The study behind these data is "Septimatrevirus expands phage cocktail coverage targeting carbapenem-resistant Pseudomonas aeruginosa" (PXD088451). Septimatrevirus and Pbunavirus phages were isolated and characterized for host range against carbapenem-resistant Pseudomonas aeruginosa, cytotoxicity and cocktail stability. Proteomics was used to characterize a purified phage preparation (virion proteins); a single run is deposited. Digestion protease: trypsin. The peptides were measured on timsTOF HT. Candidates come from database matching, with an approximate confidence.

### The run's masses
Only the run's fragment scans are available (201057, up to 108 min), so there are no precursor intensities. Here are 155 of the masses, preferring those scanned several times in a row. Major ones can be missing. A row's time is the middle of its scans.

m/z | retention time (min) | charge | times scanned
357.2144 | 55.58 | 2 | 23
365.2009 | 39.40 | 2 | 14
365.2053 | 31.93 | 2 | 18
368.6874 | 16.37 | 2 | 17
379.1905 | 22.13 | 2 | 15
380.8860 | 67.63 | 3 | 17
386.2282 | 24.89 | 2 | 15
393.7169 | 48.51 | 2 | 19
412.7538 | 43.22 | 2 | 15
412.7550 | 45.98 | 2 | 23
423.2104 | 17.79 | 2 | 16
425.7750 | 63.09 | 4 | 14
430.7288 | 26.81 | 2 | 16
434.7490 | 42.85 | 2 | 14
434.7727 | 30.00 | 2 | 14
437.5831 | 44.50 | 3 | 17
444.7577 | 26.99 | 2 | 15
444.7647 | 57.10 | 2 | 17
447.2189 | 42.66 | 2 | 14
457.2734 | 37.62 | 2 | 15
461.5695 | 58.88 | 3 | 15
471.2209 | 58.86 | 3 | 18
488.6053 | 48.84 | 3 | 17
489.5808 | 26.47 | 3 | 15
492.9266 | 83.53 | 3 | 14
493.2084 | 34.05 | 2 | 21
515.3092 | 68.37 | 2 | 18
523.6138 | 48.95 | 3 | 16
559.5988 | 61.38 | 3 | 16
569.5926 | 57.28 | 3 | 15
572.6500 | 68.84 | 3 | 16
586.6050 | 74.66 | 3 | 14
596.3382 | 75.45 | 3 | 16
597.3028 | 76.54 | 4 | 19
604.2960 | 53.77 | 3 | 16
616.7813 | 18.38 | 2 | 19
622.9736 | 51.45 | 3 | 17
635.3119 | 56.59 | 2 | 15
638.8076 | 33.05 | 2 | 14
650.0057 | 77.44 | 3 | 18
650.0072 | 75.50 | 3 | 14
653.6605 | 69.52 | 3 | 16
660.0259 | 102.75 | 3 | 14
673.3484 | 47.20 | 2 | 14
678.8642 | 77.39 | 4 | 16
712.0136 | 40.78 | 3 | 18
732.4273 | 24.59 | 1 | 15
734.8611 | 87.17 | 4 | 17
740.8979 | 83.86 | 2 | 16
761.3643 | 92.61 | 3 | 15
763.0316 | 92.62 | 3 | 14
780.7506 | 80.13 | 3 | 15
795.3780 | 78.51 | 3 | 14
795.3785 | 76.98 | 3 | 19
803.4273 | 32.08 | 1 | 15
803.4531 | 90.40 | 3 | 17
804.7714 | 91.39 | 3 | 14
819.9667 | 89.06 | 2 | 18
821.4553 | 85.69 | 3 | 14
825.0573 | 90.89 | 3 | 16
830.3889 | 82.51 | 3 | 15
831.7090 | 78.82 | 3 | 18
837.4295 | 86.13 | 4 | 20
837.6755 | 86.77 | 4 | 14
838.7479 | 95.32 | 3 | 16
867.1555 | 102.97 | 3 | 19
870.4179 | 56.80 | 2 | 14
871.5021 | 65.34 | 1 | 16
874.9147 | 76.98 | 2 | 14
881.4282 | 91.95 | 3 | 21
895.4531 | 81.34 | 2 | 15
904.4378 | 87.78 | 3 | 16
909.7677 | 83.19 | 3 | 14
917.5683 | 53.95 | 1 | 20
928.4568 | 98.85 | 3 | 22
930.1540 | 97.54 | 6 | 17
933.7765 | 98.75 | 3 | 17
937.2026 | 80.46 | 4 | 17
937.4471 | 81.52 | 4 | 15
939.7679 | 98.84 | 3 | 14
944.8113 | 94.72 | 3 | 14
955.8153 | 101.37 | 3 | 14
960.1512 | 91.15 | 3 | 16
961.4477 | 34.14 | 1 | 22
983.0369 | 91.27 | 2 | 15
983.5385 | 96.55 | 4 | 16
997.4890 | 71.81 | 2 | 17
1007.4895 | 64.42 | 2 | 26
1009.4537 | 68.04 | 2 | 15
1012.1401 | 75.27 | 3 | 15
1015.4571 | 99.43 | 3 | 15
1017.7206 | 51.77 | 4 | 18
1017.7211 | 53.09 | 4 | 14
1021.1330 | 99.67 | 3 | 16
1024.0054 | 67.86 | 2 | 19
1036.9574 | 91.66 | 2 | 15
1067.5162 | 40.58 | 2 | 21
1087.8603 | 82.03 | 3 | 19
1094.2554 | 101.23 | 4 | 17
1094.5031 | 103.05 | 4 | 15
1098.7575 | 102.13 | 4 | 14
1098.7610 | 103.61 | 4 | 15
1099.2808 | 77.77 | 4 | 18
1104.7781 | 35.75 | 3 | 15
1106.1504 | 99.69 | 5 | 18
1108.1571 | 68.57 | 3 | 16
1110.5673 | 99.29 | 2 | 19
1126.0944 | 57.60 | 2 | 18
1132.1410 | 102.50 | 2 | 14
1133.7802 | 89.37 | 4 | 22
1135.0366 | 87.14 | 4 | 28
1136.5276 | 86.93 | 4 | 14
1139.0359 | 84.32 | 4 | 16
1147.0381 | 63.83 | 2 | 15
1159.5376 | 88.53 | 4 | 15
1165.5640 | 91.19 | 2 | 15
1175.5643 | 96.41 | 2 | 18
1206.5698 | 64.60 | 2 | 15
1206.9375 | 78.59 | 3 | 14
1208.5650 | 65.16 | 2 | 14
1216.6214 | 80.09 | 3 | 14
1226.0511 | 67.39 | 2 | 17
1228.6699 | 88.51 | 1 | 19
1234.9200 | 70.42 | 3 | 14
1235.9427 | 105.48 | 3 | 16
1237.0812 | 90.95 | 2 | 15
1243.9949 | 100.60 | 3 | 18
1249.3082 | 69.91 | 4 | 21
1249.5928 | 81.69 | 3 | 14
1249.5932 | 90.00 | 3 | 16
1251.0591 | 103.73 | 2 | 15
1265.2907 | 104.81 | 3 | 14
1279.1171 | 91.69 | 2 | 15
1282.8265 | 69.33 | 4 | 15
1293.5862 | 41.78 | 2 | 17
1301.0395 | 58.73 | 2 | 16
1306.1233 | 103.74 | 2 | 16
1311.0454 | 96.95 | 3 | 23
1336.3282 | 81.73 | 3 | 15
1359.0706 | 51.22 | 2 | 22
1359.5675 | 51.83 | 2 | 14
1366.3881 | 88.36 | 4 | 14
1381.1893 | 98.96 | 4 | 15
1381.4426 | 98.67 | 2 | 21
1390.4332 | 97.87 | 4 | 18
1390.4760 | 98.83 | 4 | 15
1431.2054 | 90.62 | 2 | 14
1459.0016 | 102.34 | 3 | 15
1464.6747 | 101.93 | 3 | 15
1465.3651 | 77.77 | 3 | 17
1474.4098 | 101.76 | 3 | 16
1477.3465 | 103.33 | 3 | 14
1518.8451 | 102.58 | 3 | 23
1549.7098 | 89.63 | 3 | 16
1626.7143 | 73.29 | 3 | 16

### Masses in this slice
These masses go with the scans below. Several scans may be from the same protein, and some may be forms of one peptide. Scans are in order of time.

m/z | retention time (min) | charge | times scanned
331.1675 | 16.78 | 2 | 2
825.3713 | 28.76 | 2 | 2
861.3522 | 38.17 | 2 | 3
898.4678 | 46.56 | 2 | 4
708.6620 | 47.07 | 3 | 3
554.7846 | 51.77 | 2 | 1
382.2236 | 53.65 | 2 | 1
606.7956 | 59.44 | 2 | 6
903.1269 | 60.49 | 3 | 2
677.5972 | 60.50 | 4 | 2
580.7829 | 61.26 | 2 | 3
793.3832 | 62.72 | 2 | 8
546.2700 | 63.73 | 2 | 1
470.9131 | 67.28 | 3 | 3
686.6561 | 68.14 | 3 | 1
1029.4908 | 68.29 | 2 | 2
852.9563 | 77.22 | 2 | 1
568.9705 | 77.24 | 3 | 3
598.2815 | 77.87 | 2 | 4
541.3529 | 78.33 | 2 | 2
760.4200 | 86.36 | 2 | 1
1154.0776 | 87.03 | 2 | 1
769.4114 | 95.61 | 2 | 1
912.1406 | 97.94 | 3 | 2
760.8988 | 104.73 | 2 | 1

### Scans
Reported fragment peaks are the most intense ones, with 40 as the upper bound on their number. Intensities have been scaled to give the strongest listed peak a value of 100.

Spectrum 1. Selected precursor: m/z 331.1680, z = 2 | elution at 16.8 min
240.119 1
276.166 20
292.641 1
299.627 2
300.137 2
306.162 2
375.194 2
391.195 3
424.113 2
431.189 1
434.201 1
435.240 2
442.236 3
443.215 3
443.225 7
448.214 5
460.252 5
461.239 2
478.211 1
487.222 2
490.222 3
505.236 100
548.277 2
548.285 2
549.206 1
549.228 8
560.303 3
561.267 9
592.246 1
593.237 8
Best hit: GVGGDTR
Reliability: strong
Not ruled out: nothing close
Assignments: 276.17 is y2, 391.20 is y3, 448.21 is y4, 505.24 is y5, 487.22 is b6, 431.19 is y4-NH3

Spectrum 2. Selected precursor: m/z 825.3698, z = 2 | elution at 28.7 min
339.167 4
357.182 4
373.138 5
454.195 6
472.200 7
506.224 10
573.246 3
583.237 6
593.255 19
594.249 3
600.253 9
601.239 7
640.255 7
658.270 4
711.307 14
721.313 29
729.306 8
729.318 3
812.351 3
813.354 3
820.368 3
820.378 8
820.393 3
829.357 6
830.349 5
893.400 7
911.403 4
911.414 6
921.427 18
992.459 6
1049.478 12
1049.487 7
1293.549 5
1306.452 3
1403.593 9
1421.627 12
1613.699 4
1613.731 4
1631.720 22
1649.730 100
Best hit: EVQDEGATVQSSEDR
Reliability: very strong
Not ruled out: nothing close
Assignments: 506.22 is y4, 593.26 is y5, 721.31 is y6, 820.38 is y7, 921.43 is y8, 992.46 is y9, 1049.49 is y10, 1293.55 is y12, 1421.63 is y13, 711.31 is y13++, 357.18 is b3, 472.20 is b4, 601.24 is b5, 658.27 is b6, 729.31 is b7, 830.35 is b8, 1403.59 is y13-H2O, 339.17 is b3-H2O, 454.20 is b4-H2O, 583.24 is b5-H2O, 640.26 is b6-H2O, 812.35 is b8-H2O, 911.41 is b9-H2O, 1649.73 is parent, 373.14 is internal QDE

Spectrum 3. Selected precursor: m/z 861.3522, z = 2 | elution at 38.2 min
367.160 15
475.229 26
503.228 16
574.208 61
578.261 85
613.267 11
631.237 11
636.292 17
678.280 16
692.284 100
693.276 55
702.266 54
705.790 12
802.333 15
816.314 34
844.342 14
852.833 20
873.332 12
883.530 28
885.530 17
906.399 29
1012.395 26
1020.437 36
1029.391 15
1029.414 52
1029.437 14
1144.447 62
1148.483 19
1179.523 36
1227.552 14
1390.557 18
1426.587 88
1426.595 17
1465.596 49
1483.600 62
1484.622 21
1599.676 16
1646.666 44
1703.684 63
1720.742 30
Best hit: GGDASGEGANGGVDPNAGYG
Reliability: very strong
Not ruled out: nothing close
Assignments: 367.16 is y4, 578.26 is y6, 693.28 is y7, 906.40 is y10, 1020.44 is y11, 1148.48 is y13, 574.21 is b7, 631.24 is b8, 702.27 is b9, 816.31 is b10, 873.33 is b11, 1029.41 is b13, 1144.45 is b14, 1426.59 is b17, 1483.60 is b18, 1646.67 is b19, 1012.40 is b13-NH3, 1465.60 is b18-H2O, 852.83 is parent-NH3++

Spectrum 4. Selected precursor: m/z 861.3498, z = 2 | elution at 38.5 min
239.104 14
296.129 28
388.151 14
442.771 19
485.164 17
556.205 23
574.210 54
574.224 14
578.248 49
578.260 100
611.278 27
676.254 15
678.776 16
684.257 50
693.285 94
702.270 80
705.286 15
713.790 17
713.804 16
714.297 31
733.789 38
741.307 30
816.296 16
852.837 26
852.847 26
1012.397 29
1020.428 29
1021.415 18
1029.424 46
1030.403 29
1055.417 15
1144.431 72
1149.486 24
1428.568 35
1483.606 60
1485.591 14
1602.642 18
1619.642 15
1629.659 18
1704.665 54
Same precursor as scan 3 and at about the same time. Recurring here: that scan's b9, b10, b13, b14, b18, y6, y7 and y11.
Best hit: GGDASGEGANGGVDPNAGYG
Reliability: strong
Not ruled out: nothing close
Assignments: 239.10 is y2, 296.13 is y3, 578.26 is y6, 693.29 is y7, 1020.43 is y11, 388.15 is b5, 574.21 is b7, 702.27 is b9, 816.30 is b10, 1029.42 is b13, 1144.43 is b14, 1483.61 is b18, 676.25 is y7-NH3, 556.21 is b7-H2O, 684.26 is b9-H2O, 1012.40 is b13-NH3, 1629.66 is b19-NH3, 852.84 is parent-NH3++

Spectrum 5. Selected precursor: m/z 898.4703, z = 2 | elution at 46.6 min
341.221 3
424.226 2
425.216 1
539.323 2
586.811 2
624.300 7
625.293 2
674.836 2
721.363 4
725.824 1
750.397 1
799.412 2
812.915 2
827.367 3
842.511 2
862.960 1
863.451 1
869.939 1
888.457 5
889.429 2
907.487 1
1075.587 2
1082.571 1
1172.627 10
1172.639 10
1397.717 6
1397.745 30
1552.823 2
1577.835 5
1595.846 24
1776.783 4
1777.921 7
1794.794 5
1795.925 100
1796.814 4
Best hit: AEPTPQPPAAAPEPTPPK
Reliability: strong
Not ruled out: nothing close
Assignments: 341.22 is y3, 539.32 is y5, 907.49 is y9, 1075.59 is y11, 1172.63 is y12, 586.81 is y12++, 1397.75 is y14, 1595.85 is y16, 862.96 is y17++, 624.30 is b6, 721.36 is b7, 889.43 is b9, 1577.84 is y16-H2O, 1795.93 is parent

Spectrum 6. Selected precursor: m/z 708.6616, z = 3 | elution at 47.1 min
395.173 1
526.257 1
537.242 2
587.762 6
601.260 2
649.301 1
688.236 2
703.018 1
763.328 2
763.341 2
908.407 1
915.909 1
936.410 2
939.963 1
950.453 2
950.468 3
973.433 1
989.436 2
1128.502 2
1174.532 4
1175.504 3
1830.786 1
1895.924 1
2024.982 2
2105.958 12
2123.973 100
Best hit: DRVDDSTFHTPDGTASQFK
Reliability: strong
Not ruled out: nothing close
Assignments: 950.45 is y9, 526.26 is y10++, 601.26 is b5, 395.17 is b7++, 936.41 is b8, 537.24 is b9++, 1174.53 is b10, 587.76 is b10++, 1830.79 is b17, 915.91 is b17++, 989.44 is b18++, 2123.97 is parent

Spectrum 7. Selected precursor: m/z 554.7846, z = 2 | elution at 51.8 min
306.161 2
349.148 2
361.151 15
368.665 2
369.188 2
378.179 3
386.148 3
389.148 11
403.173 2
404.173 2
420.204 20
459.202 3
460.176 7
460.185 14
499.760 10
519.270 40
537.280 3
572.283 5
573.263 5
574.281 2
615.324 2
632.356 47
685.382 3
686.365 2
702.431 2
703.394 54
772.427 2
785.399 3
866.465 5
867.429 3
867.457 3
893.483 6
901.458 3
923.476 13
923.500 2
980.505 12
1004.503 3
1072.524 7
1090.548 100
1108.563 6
Best hit: QGGYALVNMR
Reliability: very strong
Not ruled out: nothing close
Assignments: 306.16 is y2, 420.20 is y3, 519.27 is y4, 632.36 is y5, 703.39 is y6, 866.47 is y7, 923.48 is y8, 980.51 is y9, 403.17 is y3-NH3, 615.32 is y5-NH3, 686.37 is y6-NH3, 389.15 is b4-NH3, 459.20 is b5-H2O, 460.19 is b5-NH3, 572.28 is b6-H2O, 573.26 is b6-NH3, 785.40 is b8-H2O, 1108.56 is parent

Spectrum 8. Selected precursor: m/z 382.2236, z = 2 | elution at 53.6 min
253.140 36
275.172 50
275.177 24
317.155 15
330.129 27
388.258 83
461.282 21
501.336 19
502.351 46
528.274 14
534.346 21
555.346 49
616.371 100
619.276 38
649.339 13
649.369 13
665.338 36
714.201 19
Best hit: FDLIAGK
Reliability: strong
Not ruled out: nothing close
Assignments: 275.17 is y3, 388.26 is y4, 501.34 is y5, 616.37 is y6

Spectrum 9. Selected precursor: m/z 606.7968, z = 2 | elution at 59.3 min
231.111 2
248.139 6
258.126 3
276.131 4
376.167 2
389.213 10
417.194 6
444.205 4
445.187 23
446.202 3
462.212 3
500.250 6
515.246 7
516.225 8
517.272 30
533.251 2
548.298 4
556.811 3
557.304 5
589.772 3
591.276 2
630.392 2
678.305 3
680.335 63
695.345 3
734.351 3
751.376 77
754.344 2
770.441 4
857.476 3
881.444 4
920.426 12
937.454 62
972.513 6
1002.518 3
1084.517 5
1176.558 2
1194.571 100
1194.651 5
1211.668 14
Best hit: QFWAYQVDR
Reliability: very strong
Not ruled out: nothing close
Assignments: 389.21 is y3, 517.27 is y4, 680.34 is y5, 751.38 is y6, 937.45 is y7, 1084.52 is y8, 276.13 is b2, 462.21 is b3, 533.25 is b4, 500.25 is y4-NH3, 734.35 is y6-NH3, 920.43 is y7-NH3, 258.13 is b2-H2O, 444.21 is b3-H2O, 445.19 is b3-NH3, 516.23 is b4-NH3, 678.31 is b5-H2O, 248.14 is a2

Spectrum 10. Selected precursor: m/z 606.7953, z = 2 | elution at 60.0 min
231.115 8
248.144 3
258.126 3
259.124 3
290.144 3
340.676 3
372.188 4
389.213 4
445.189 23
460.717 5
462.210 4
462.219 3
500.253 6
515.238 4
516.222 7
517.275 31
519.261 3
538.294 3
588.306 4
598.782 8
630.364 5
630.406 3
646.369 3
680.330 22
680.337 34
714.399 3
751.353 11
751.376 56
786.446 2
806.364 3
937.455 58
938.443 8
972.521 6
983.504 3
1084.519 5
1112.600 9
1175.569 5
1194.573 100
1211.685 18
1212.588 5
The same precursor as scan 9. The peaks in common include scan 9's b3, y3, y4, y5, y6, y7 and y8.
Best hit: QFWAYQVDR
Reliability: very strong
Not ruled out: nothing close
Assignments: 290.14 is y2, 389.21 is y3, 517.28 is y4, 680.34 is y5, 340.68 is y5++, 751.38 is y6, 937.46 is y7, 1084.52 is y8, 462.21 is b3, 372.19 is y3-NH3, 500.25 is y4-NH3, 460.72 is y7-NH3++, 258.13 is b2-H2O, 445.19 is b3-NH3, 515.24 is b4-H2O, 516.22 is b4-NH3, 806.36 is b6-H2O, 248.14 is a2, 1212.59 is parent

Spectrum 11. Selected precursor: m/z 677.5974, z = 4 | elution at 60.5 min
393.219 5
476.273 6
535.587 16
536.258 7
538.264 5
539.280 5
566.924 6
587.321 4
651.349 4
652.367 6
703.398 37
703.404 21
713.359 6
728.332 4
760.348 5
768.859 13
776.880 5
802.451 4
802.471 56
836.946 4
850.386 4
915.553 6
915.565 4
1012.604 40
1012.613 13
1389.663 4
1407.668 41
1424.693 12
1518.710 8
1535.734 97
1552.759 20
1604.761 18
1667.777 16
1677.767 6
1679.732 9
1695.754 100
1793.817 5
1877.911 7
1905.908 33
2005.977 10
Best hit: LASEHLKPGC[+57.0215]QGEQC[+57.0215]PLVNIDTLK
Reliability: strong
Not ruled out: nothing close
Assignments: 476.27 is y4, 703.40 is y6, 802.47 is y7, 915.55 is y8, 1012.60 is y9, 538.26 is b5, 651.35 is b6, 1407.67 is b13, 1535.73 is b14, 1695.75 is b15, 1905.91 is b17, 1389.66 is b13-H2O, 1518.71 is b14-NH3, 1677.77 is b15-H2O, 1667.78 is a15, 1877.91 is a17, 652.37 is internal PLVNID

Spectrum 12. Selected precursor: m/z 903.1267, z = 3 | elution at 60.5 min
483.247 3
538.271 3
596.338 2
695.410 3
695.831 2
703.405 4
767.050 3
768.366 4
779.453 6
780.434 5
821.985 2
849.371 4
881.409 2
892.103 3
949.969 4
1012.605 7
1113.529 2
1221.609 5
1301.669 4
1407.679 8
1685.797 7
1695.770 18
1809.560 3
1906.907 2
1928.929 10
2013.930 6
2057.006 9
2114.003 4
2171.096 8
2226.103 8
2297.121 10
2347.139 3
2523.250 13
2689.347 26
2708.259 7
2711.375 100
Same neutral mass as scan 11, in a different charge state and at about the same time. Recurring here: that scan's b5, b13, b15, y6 and y9.
Best hit: LASEHLKPGC[+57.0215]QGEQC[+57.0215]PLVNIDTLK
Reliability: strong
Not ruled out: nothing close
Assignments: 703.41 is y6, 1012.61 is y9, 1928.93 is y17, 2057.01 is y18, 2523.25 is y22, 538.27 is b5, 779.45 is b7, 1221.61 is b11, 1407.68 is b13, 768.37 is b14++, 1695.77 is b15, 2347.14 is b21, 695.83 is b13-NH3++

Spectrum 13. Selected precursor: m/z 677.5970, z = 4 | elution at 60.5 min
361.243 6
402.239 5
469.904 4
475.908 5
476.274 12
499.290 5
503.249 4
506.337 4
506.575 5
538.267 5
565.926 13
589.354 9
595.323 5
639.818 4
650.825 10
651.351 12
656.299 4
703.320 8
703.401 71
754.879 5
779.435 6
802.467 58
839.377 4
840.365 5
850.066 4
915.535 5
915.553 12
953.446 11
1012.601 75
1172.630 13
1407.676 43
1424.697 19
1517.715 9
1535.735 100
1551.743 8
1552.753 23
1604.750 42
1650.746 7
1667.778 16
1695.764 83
The same neutral mass as scan 12, in a different charge state and at about the same time. Recurring here: that scan's b5, b7, b13, b15, y6 and y9.
Best hit: LASEHLKPGC[+57.0215]QGEQC[+57.0215]PLVNIDTLK
Reliability: very strong
Not ruled out: nothing close
Assignments: 361.24 is y3, 476.27 is y4, 589.35 is y5, 703.40 is y6, 802.47 is y7, 915.55 is y8, 1012.60 is y9, 1172.63 is y10, 538.27 is b5, 651.35 is b6, 779.44 is b7, 639.82 is b12++, 1407.68 is b13, 1535.74 is b14, 1695.76 is b15, 565.93 is b15+++, 953.45 is b17++, 1517.72 is b14-H2O, 839.38 is b15-H2O++

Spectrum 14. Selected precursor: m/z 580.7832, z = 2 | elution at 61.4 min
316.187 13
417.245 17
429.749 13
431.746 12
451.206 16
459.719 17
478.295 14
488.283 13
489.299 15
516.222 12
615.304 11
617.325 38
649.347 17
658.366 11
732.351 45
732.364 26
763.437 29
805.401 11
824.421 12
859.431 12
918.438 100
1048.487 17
Best hit: IEWDEALER
Reliability: strong
Not ruled out: nothing close
Assignments: 417.25 is y3, 488.28 is y4, 617.33 is y5, 732.35 is y6, 918.44 is y7, 459.72 is y7++, 451.21 is y7-NH3++

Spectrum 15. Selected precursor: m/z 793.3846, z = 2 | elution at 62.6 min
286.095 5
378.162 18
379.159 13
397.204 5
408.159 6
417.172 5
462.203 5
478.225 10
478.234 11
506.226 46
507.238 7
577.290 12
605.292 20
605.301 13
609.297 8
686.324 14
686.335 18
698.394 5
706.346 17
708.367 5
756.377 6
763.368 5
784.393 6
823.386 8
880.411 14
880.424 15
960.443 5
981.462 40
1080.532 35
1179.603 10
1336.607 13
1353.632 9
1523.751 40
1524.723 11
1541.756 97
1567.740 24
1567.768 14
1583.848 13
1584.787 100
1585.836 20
Best hit: GADYVVTGDVTEFGR
Reliability: very strong
Not ruled out: nothing close
Assignments: 609.30 is y5, 708.37 is y6, 823.39 is y7, 880.41 is y8, 981.46 is y9, 1080.53 is y10, 1179.60 is y11, 506.23 is b5, 605.29 is b6, 706.35 is b7, 763.37 is b8, 1336.61 is b13-H2O

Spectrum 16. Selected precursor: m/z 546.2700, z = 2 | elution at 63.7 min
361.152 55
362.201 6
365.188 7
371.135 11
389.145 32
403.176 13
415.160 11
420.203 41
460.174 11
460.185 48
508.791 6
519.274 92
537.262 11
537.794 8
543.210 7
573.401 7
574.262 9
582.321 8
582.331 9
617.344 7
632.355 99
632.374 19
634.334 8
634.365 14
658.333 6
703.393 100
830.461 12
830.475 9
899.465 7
Against scan 7, this peptide measures about 17.03 Da lighter. The peaks in common include that scan's y3, y4, y5 and y6.
Best hit: [-17.0265]-QGGYALVNMR
Reliability: strong
Not ruled out: nothing close
Assignments: 420.20 is y3, 519.27 is y4, 632.36 is y5, 703.39 is y6, 389.15 is b4, 460.19 is b5, 403.18 is y3-NH3, 371.14 is b4-H2O, 361.15 is a4, 537.26 is parent-H2O++

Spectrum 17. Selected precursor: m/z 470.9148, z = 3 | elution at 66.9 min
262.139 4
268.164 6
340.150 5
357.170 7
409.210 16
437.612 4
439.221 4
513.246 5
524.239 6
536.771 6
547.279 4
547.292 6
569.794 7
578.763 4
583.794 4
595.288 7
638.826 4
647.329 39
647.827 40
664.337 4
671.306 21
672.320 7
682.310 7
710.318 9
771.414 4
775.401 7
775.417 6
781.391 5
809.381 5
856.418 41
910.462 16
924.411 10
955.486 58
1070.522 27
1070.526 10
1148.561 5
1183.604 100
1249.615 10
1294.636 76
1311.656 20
Best hit: VQLDVK[+57.0215]FDFDK
Reliability: strong
Not ruled out: nothing close
Assignments: 262.14 is y2, 409.21 is y3, 524.24 is y4, 671.31 is y5, 856.42 is y6, 955.49 is y7, 1070.52 is y8, 1183.60 is y9, 1311.66 is y10, 583.79 is y9-NH3++, 1294.64 is y10-NH3, 647.33 is y10-H2O++, 647.83 is y10-NH3++, 439.22 is b4-NH3, 547.29 is internal DVK[+57.0215]F, 595.29 is internal K[+57.0215]FDF

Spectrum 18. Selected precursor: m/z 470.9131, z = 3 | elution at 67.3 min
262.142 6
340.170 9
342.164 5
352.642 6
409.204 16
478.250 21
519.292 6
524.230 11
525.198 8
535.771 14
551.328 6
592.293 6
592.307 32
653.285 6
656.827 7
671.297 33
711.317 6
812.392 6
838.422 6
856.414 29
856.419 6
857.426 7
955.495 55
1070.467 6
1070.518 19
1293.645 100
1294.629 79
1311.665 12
The same precursor as scan 17 and at about the same time. Shared peaks include that scan's y2, y3, y4, y5, y6, y7, y8 and y10.
Best hit: VQLDVK[+57.0215]FDFDK
Reliability: strong
Not ruled out: nothing close
Assignments: 262.14 is y2, 409.20 is y3, 524.23 is y4, 671.30 is y5, 856.42 is y6, 955.50 is y7, 478.25 is y7++, 1070.52 is y8, 535.77 is y8++, 592.31 is y9++, 1311.67 is y10, 653.29 is y5-H2O, 838.42 is y6-H2O, 1293.65 is y10-H2O, 1294.63 is y10-NH3, 525.20 is internal FDFD

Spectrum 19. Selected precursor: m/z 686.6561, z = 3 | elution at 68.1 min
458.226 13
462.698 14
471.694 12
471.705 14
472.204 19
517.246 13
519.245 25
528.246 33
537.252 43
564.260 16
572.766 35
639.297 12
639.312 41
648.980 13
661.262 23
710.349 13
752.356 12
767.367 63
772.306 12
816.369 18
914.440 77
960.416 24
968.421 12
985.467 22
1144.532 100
Best hit: GSHYTDPTTLAFGATEFSR
Reliability: strong
Not ruled out: nothing close
Assignments: 639.31 is y5, 710.35 is y6, 767.37 is y7, 914.44 is y8, 985.47 is y9, 661.26 is b6, 960.42 is b9, 537.25 is b10++, 1144.53 is b11, 572.77 is b11++, 471.71 is b9-H2O++, 528.25 is b10-H2O++, 816.37 is b16-H2O++

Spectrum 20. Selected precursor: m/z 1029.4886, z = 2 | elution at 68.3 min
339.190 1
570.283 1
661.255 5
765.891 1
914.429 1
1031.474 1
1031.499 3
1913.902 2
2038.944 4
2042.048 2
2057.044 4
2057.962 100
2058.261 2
Best hit: GSHYTDPTTLAFGATEFSR
Reliability: weak
Not ruled out: nothing close
Assignments: 914.43 is y8, 1913.90 is y17, 661.26 is b6, 2057.96 is parent

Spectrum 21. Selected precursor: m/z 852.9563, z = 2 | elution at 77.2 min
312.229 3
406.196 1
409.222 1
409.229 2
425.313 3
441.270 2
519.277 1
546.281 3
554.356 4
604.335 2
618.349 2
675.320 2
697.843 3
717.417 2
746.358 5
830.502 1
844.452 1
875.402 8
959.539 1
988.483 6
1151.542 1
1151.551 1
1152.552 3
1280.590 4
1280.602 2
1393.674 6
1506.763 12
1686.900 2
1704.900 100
Best hit: VVLLEYLEAEHAYR
Reliability: very strong
Not ruled out: nothing close
Assignments: 409.22 is y3, 546.28 is y4, 675.32 is y5, 746.36 is y6, 875.40 is y7, 988.48 is y8, 1151.55 is y9, 1280.59 is y10, 1393.67 is y11, 1506.76 is y12, 312.23 is b3, 425.31 is b4, 554.36 is b5, 717.42 is b6, 830.50 is b7, 959.54 is b8, 1704.90 is parent, 406.20 is internal LEY

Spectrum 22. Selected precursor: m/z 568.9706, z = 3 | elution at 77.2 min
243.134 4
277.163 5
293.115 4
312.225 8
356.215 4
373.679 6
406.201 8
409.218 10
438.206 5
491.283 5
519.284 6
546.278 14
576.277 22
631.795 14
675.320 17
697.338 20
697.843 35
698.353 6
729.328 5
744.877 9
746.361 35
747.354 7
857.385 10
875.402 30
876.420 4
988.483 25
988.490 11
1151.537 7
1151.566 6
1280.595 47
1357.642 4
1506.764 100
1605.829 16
Same neutral mass as scan 21, in a different charge state and at about the same time. The peaks in common include that scan's y4, y5, y6, y7, y8, y9, y10 and y12.
Best hit: VVLLEYLEAEHAYR
Reliability: very strong
Not ruled out: nothing close
Assignments: 409.22 is y3, 546.28 is y4, 675.32 is y5, 746.36 is y6, 373.68 is y6++, 875.40 is y7, 438.21 is y7++, 988.48 is y8, 1151.54 is y9, 576.28 is y9++, 1280.60 is y10, 697.34 is y11++, 1506.76 is y12, 1605.83 is y13, 312.23 is b3, 729.33 is y6-NH3, 857.39 is y7-H2O, 631.80 is y10-H2O++, 744.88 is y12-H2O++, 243.13 is internal LE, 293.12 is internal EY, 356.22 is internal LLE, 519.28 is internal LLEY

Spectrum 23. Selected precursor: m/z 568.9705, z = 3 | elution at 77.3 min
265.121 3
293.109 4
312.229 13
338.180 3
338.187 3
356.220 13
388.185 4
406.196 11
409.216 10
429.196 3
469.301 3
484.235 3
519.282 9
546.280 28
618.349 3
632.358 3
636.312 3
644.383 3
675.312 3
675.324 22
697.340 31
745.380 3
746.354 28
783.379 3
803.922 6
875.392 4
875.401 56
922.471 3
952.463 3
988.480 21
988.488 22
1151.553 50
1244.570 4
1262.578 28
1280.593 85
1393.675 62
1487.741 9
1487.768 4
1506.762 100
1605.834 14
Same precursor as scan 22 and at about the same time. Shared peaks include that scan's y6, y7, y8, y9, y10, y11++, y12 and y13.
Best hit: VVLLEYLEAEHAYR
Reliability: very strong
Not ruled out: nothing close
Assignments: 338.18 is y2, 409.22 is y3, 546.28 is y4, 675.32 is y5, 746.35 is y6, 875.40 is y7, 988.49 is y8, 1151.55 is y9, 1280.59 is y10, 1393.68 is y11, 697.34 is y11++, 1506.76 is y12, 1605.83 is y13, 312.23 is b3, 429.20 is y7-H2O++, 1262.58 is y10-H2O, 745.38 is y12-NH3++, 356.22 is internal LLE, 388.19 is internal LEY-H2O, 406.20 is internal LEY, 519.28 is internal LLEY

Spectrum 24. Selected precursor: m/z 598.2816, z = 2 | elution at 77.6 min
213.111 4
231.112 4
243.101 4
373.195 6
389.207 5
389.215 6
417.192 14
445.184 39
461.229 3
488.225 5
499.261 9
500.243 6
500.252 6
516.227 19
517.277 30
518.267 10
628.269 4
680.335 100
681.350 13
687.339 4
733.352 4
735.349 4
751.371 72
Against scan 10, the neutral mass is about 17.03 Da lighter. The peaks in common include that scan's y3, y4, y5 and y6. Shifted by that mass: that scan's b3 to 445.18.
Best hit: [-17.0265]-QFWAYQVDR
Reliability: very strong
Not ruled out: nothing close
Assignments: 389.22 is y3, 517.28 is y4, 680.34 is y5, 751.37 is y6, 445.18 is b3, 516.23 is b4, 499.26 is y4-H2O, 500.24 is y4-NH3, 733.35 is y6-H2O, 231.11 is a2, 417.19 is a3, 488.23 is a4

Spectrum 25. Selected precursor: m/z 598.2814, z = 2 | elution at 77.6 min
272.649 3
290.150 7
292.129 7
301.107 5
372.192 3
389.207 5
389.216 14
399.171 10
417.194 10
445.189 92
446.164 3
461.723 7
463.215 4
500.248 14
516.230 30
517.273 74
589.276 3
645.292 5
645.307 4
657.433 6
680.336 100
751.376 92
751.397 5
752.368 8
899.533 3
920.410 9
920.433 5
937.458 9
Same precursor as scan 24 and at about the same time. Shared peaks include that scan's b3, b4, y3, y4, y5 and y6.
Best hit: [-17.0265]-QFWAYQVDR
Reliability: very strong
Not ruled out: nothing close
Assignments: 290.15 is y2, 389.22 is y3, 517.27 is y4, 680.34 is y5, 751.38 is y6, 937.46 is y7, 445.19 is b3, 516.23 is b4, 372.19 is y3-NH3, 500.25 is y4-NH3, 920.43 is y7-NH3, 417.19 is a3, 589.28 is parent-H2O++, 292.13 is internal YQ

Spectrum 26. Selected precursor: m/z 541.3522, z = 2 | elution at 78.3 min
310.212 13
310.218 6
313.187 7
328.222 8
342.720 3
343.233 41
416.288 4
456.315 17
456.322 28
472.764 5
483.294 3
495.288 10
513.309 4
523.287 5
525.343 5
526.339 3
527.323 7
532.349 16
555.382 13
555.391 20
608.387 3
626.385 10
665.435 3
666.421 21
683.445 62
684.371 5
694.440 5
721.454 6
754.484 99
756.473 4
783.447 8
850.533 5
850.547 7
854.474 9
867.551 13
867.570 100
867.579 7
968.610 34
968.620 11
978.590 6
Best hit: LTLAQVLPVK
Reliability: very strong
Not ruled out: nothing close
Assignments: 343.23 is y3, 456.32 is y4, 555.39 is y5, 683.45 is y6, 754.48 is y7, 867.57 is y8, 968.61 is y9, 328.22 is b3, 527.32 is b5, 626.39 is b6, 666.42 is y6-NH3, 850.53 is y8-NH3, 310.21 is b3-H2O, 608.39 is b6-H2O, 721.45 is b7-H2O, 532.35 is parent-H2O++, 313.19 is internal LAQ

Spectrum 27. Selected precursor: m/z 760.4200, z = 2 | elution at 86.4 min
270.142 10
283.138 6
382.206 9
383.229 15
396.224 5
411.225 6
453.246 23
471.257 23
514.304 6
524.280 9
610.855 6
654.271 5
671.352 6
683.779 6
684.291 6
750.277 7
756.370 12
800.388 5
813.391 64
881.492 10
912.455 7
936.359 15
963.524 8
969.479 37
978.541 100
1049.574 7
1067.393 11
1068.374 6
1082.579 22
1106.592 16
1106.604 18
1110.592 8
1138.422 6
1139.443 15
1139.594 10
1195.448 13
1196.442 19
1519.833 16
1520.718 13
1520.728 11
Best hit: AAASLGAPPLTTFFR
Reliability: strong
Not ruled out: nothing close
Assignments: 671.35 is y5, 881.49 is y7, 978.54 is y8, 1049.57 is y9, 1106.60 is y10, 471.26 is b6, 283.14 is b4-H2O, 396.22 is b5-H2O, 453.25 is b6-H2O, 524.28 is b7-H2O, 1519.83 is parent

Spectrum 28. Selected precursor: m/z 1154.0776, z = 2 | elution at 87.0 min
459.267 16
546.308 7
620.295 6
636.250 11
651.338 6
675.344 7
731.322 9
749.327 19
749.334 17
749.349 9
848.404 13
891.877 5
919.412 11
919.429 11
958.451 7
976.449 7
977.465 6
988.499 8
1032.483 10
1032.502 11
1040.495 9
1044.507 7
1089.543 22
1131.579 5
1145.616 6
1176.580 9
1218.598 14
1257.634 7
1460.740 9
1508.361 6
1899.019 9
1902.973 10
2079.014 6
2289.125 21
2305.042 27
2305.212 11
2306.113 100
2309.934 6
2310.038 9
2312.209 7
Best hit: EVEDYLVQLSVLDEESGVQR
Reliability: very strong
Not ruled out: nothing close
Assignments: 459.27 is y4, 546.31 is y5, 675.34 is y6, 919.41 is y8, 1032.50 is y9, 1131.58 is y10, 1218.60 is y11, 2079.01 is y18, 636.25 is b5, 749.33 is b6, 848.40 is b7, 976.45 is b8, 1089.54 is b9, 1176.58 is b10, 731.32 is b6-H2O, 958.45 is b8-H2O, 1257.63 is b11-H2O

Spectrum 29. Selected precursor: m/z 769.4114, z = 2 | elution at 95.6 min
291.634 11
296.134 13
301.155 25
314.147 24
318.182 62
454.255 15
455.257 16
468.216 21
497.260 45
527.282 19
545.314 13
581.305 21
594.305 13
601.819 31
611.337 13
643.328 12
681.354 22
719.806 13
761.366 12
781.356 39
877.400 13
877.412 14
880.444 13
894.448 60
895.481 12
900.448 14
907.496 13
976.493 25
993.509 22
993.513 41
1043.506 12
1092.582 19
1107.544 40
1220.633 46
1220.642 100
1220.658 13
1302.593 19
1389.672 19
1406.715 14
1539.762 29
Best hit: QANPGGGAQLVNLWL
Reliability: very strong
Not ruled out: nothing close
Assignments: 318.18 is y2, 545.31 is y4, 314.15 is b3, 468.22 is b5, 781.36 is b9, 894.45 is b10, 993.51 is b11, 1107.54 is b12, 1220.64 is b13, 1406.72 is b14, 296.13 is b3-H2O, 877.41 is b10-NH3, 976.49 is b11-NH3, 1389.67 is b14-NH3

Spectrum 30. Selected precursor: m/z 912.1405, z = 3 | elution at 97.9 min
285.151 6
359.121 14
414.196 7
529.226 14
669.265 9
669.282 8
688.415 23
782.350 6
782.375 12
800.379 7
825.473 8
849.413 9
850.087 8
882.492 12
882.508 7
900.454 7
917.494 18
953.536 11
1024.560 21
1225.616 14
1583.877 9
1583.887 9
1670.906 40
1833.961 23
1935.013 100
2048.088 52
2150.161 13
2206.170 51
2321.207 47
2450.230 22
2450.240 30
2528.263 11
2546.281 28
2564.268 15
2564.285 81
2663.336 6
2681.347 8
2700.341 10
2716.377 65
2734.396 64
Best hit: AVNEDGTLTYSFVEALAAGHPGFIVR
Reliability: very strong
Not ruled out: nothing close
Assignments: 688.42 is y6, 825.47 is y7, 882.49 is y8, 953.54 is y9, 1024.56 is y10, 1583.88 is y15, 1670.91 is y16, 1833.96 is y17, 917.49 is y17++, 1935.01 is y18, 2048.09 is y19, 2206.17 is y21, 2321.21 is y22, 2450.23 is y23, 1225.62 is y23++, 2564.29 is y24, 2663.34 is y25, 285.15 is b3, 414.20 is b4, 529.23 is b5, 800.38 is b8, 2546.28 is y24-H2O, 669.28 is b7-H2O, 782.38 is b8-H2O, 2734.40 is parent, 359.12 is internal NED

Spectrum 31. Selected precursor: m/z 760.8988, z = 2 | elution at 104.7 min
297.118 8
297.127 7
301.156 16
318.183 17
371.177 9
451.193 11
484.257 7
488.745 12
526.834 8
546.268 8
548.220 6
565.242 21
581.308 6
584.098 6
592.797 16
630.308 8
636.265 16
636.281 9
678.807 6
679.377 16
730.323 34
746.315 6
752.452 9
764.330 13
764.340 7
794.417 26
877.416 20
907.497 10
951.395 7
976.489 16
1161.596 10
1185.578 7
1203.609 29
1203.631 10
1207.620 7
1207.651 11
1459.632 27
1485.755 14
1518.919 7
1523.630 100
Compared with scan 29, this peptide measures about 17.03 Da lighter. Shared peaks include that scan's y2. Moved by the same mass: scan 29's b3 to 297.12, b5 to 451.19, b9 to 764.33, b10 to 877.42, b11 to 976.49.
Best hit: [-17.0265]-QANPGGGAQLVNLWL
Reliability: very strong
Not ruled out: nothing close
Assignments: 318.18 is y2, 297.12 is b3, 451.19 is b5, 565.24 is b7, 636.28 is b8, 764.33 is b9, 877.42 is b10, 976.49 is b11, 1203.61 is b13, 1207.65 is y12-NH3, 746.32 is b9-H2O

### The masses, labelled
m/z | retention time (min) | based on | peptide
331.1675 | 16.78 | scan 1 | GVGGDTR
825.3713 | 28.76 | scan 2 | EVQDEGATVQSSEDR
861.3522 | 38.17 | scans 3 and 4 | GGDASGEGANGGVDPNAGYG
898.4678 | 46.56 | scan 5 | AEPTPQPPAAAPEPTPPK
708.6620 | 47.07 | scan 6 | DRVDDSTFHTPDGTASQFK
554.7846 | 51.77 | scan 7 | QGGYALVNMR
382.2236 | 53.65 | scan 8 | FDLIAGK
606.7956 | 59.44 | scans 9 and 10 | QFWAYQVDR
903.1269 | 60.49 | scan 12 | LASEHLKPGC[+57.0215]QGEQC[+57.0215]PLVNIDTLK
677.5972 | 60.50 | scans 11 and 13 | LASEHLKPGC[+57.0215]QGEQC[+57.0215]PLVNIDTLK
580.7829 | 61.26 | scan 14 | IEWDEALER
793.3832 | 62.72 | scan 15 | GADYVVTGDVTEFGR
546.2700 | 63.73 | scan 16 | [-17.0265]-QGGYALVNMR
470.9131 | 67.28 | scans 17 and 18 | VQLDVK[+57.0215]FDFDK
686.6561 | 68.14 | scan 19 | GSHYTDPTTLAFGATEFSR
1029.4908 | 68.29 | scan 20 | GSHYTDPTTLAFGATEFSR (uncertain)
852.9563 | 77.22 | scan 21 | VVLLEYLEAEHAYR
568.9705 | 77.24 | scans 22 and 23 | VVLLEYLEAEHAYR
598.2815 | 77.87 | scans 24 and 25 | [-17.0265]-QFWAYQVDR
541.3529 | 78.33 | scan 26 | LTLAQVLPVK
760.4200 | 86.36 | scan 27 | AAASLGAPPLTTFFR
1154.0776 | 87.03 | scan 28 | EVEDYLVQLSVLDEESGVQR
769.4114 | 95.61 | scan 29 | QANPGGGAQLVNLWL
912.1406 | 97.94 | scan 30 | AVNEDGTLTYSFVEALAAGHPGFIVR
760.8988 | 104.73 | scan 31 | [-17.0265]-QANPGGGAQLVNLWL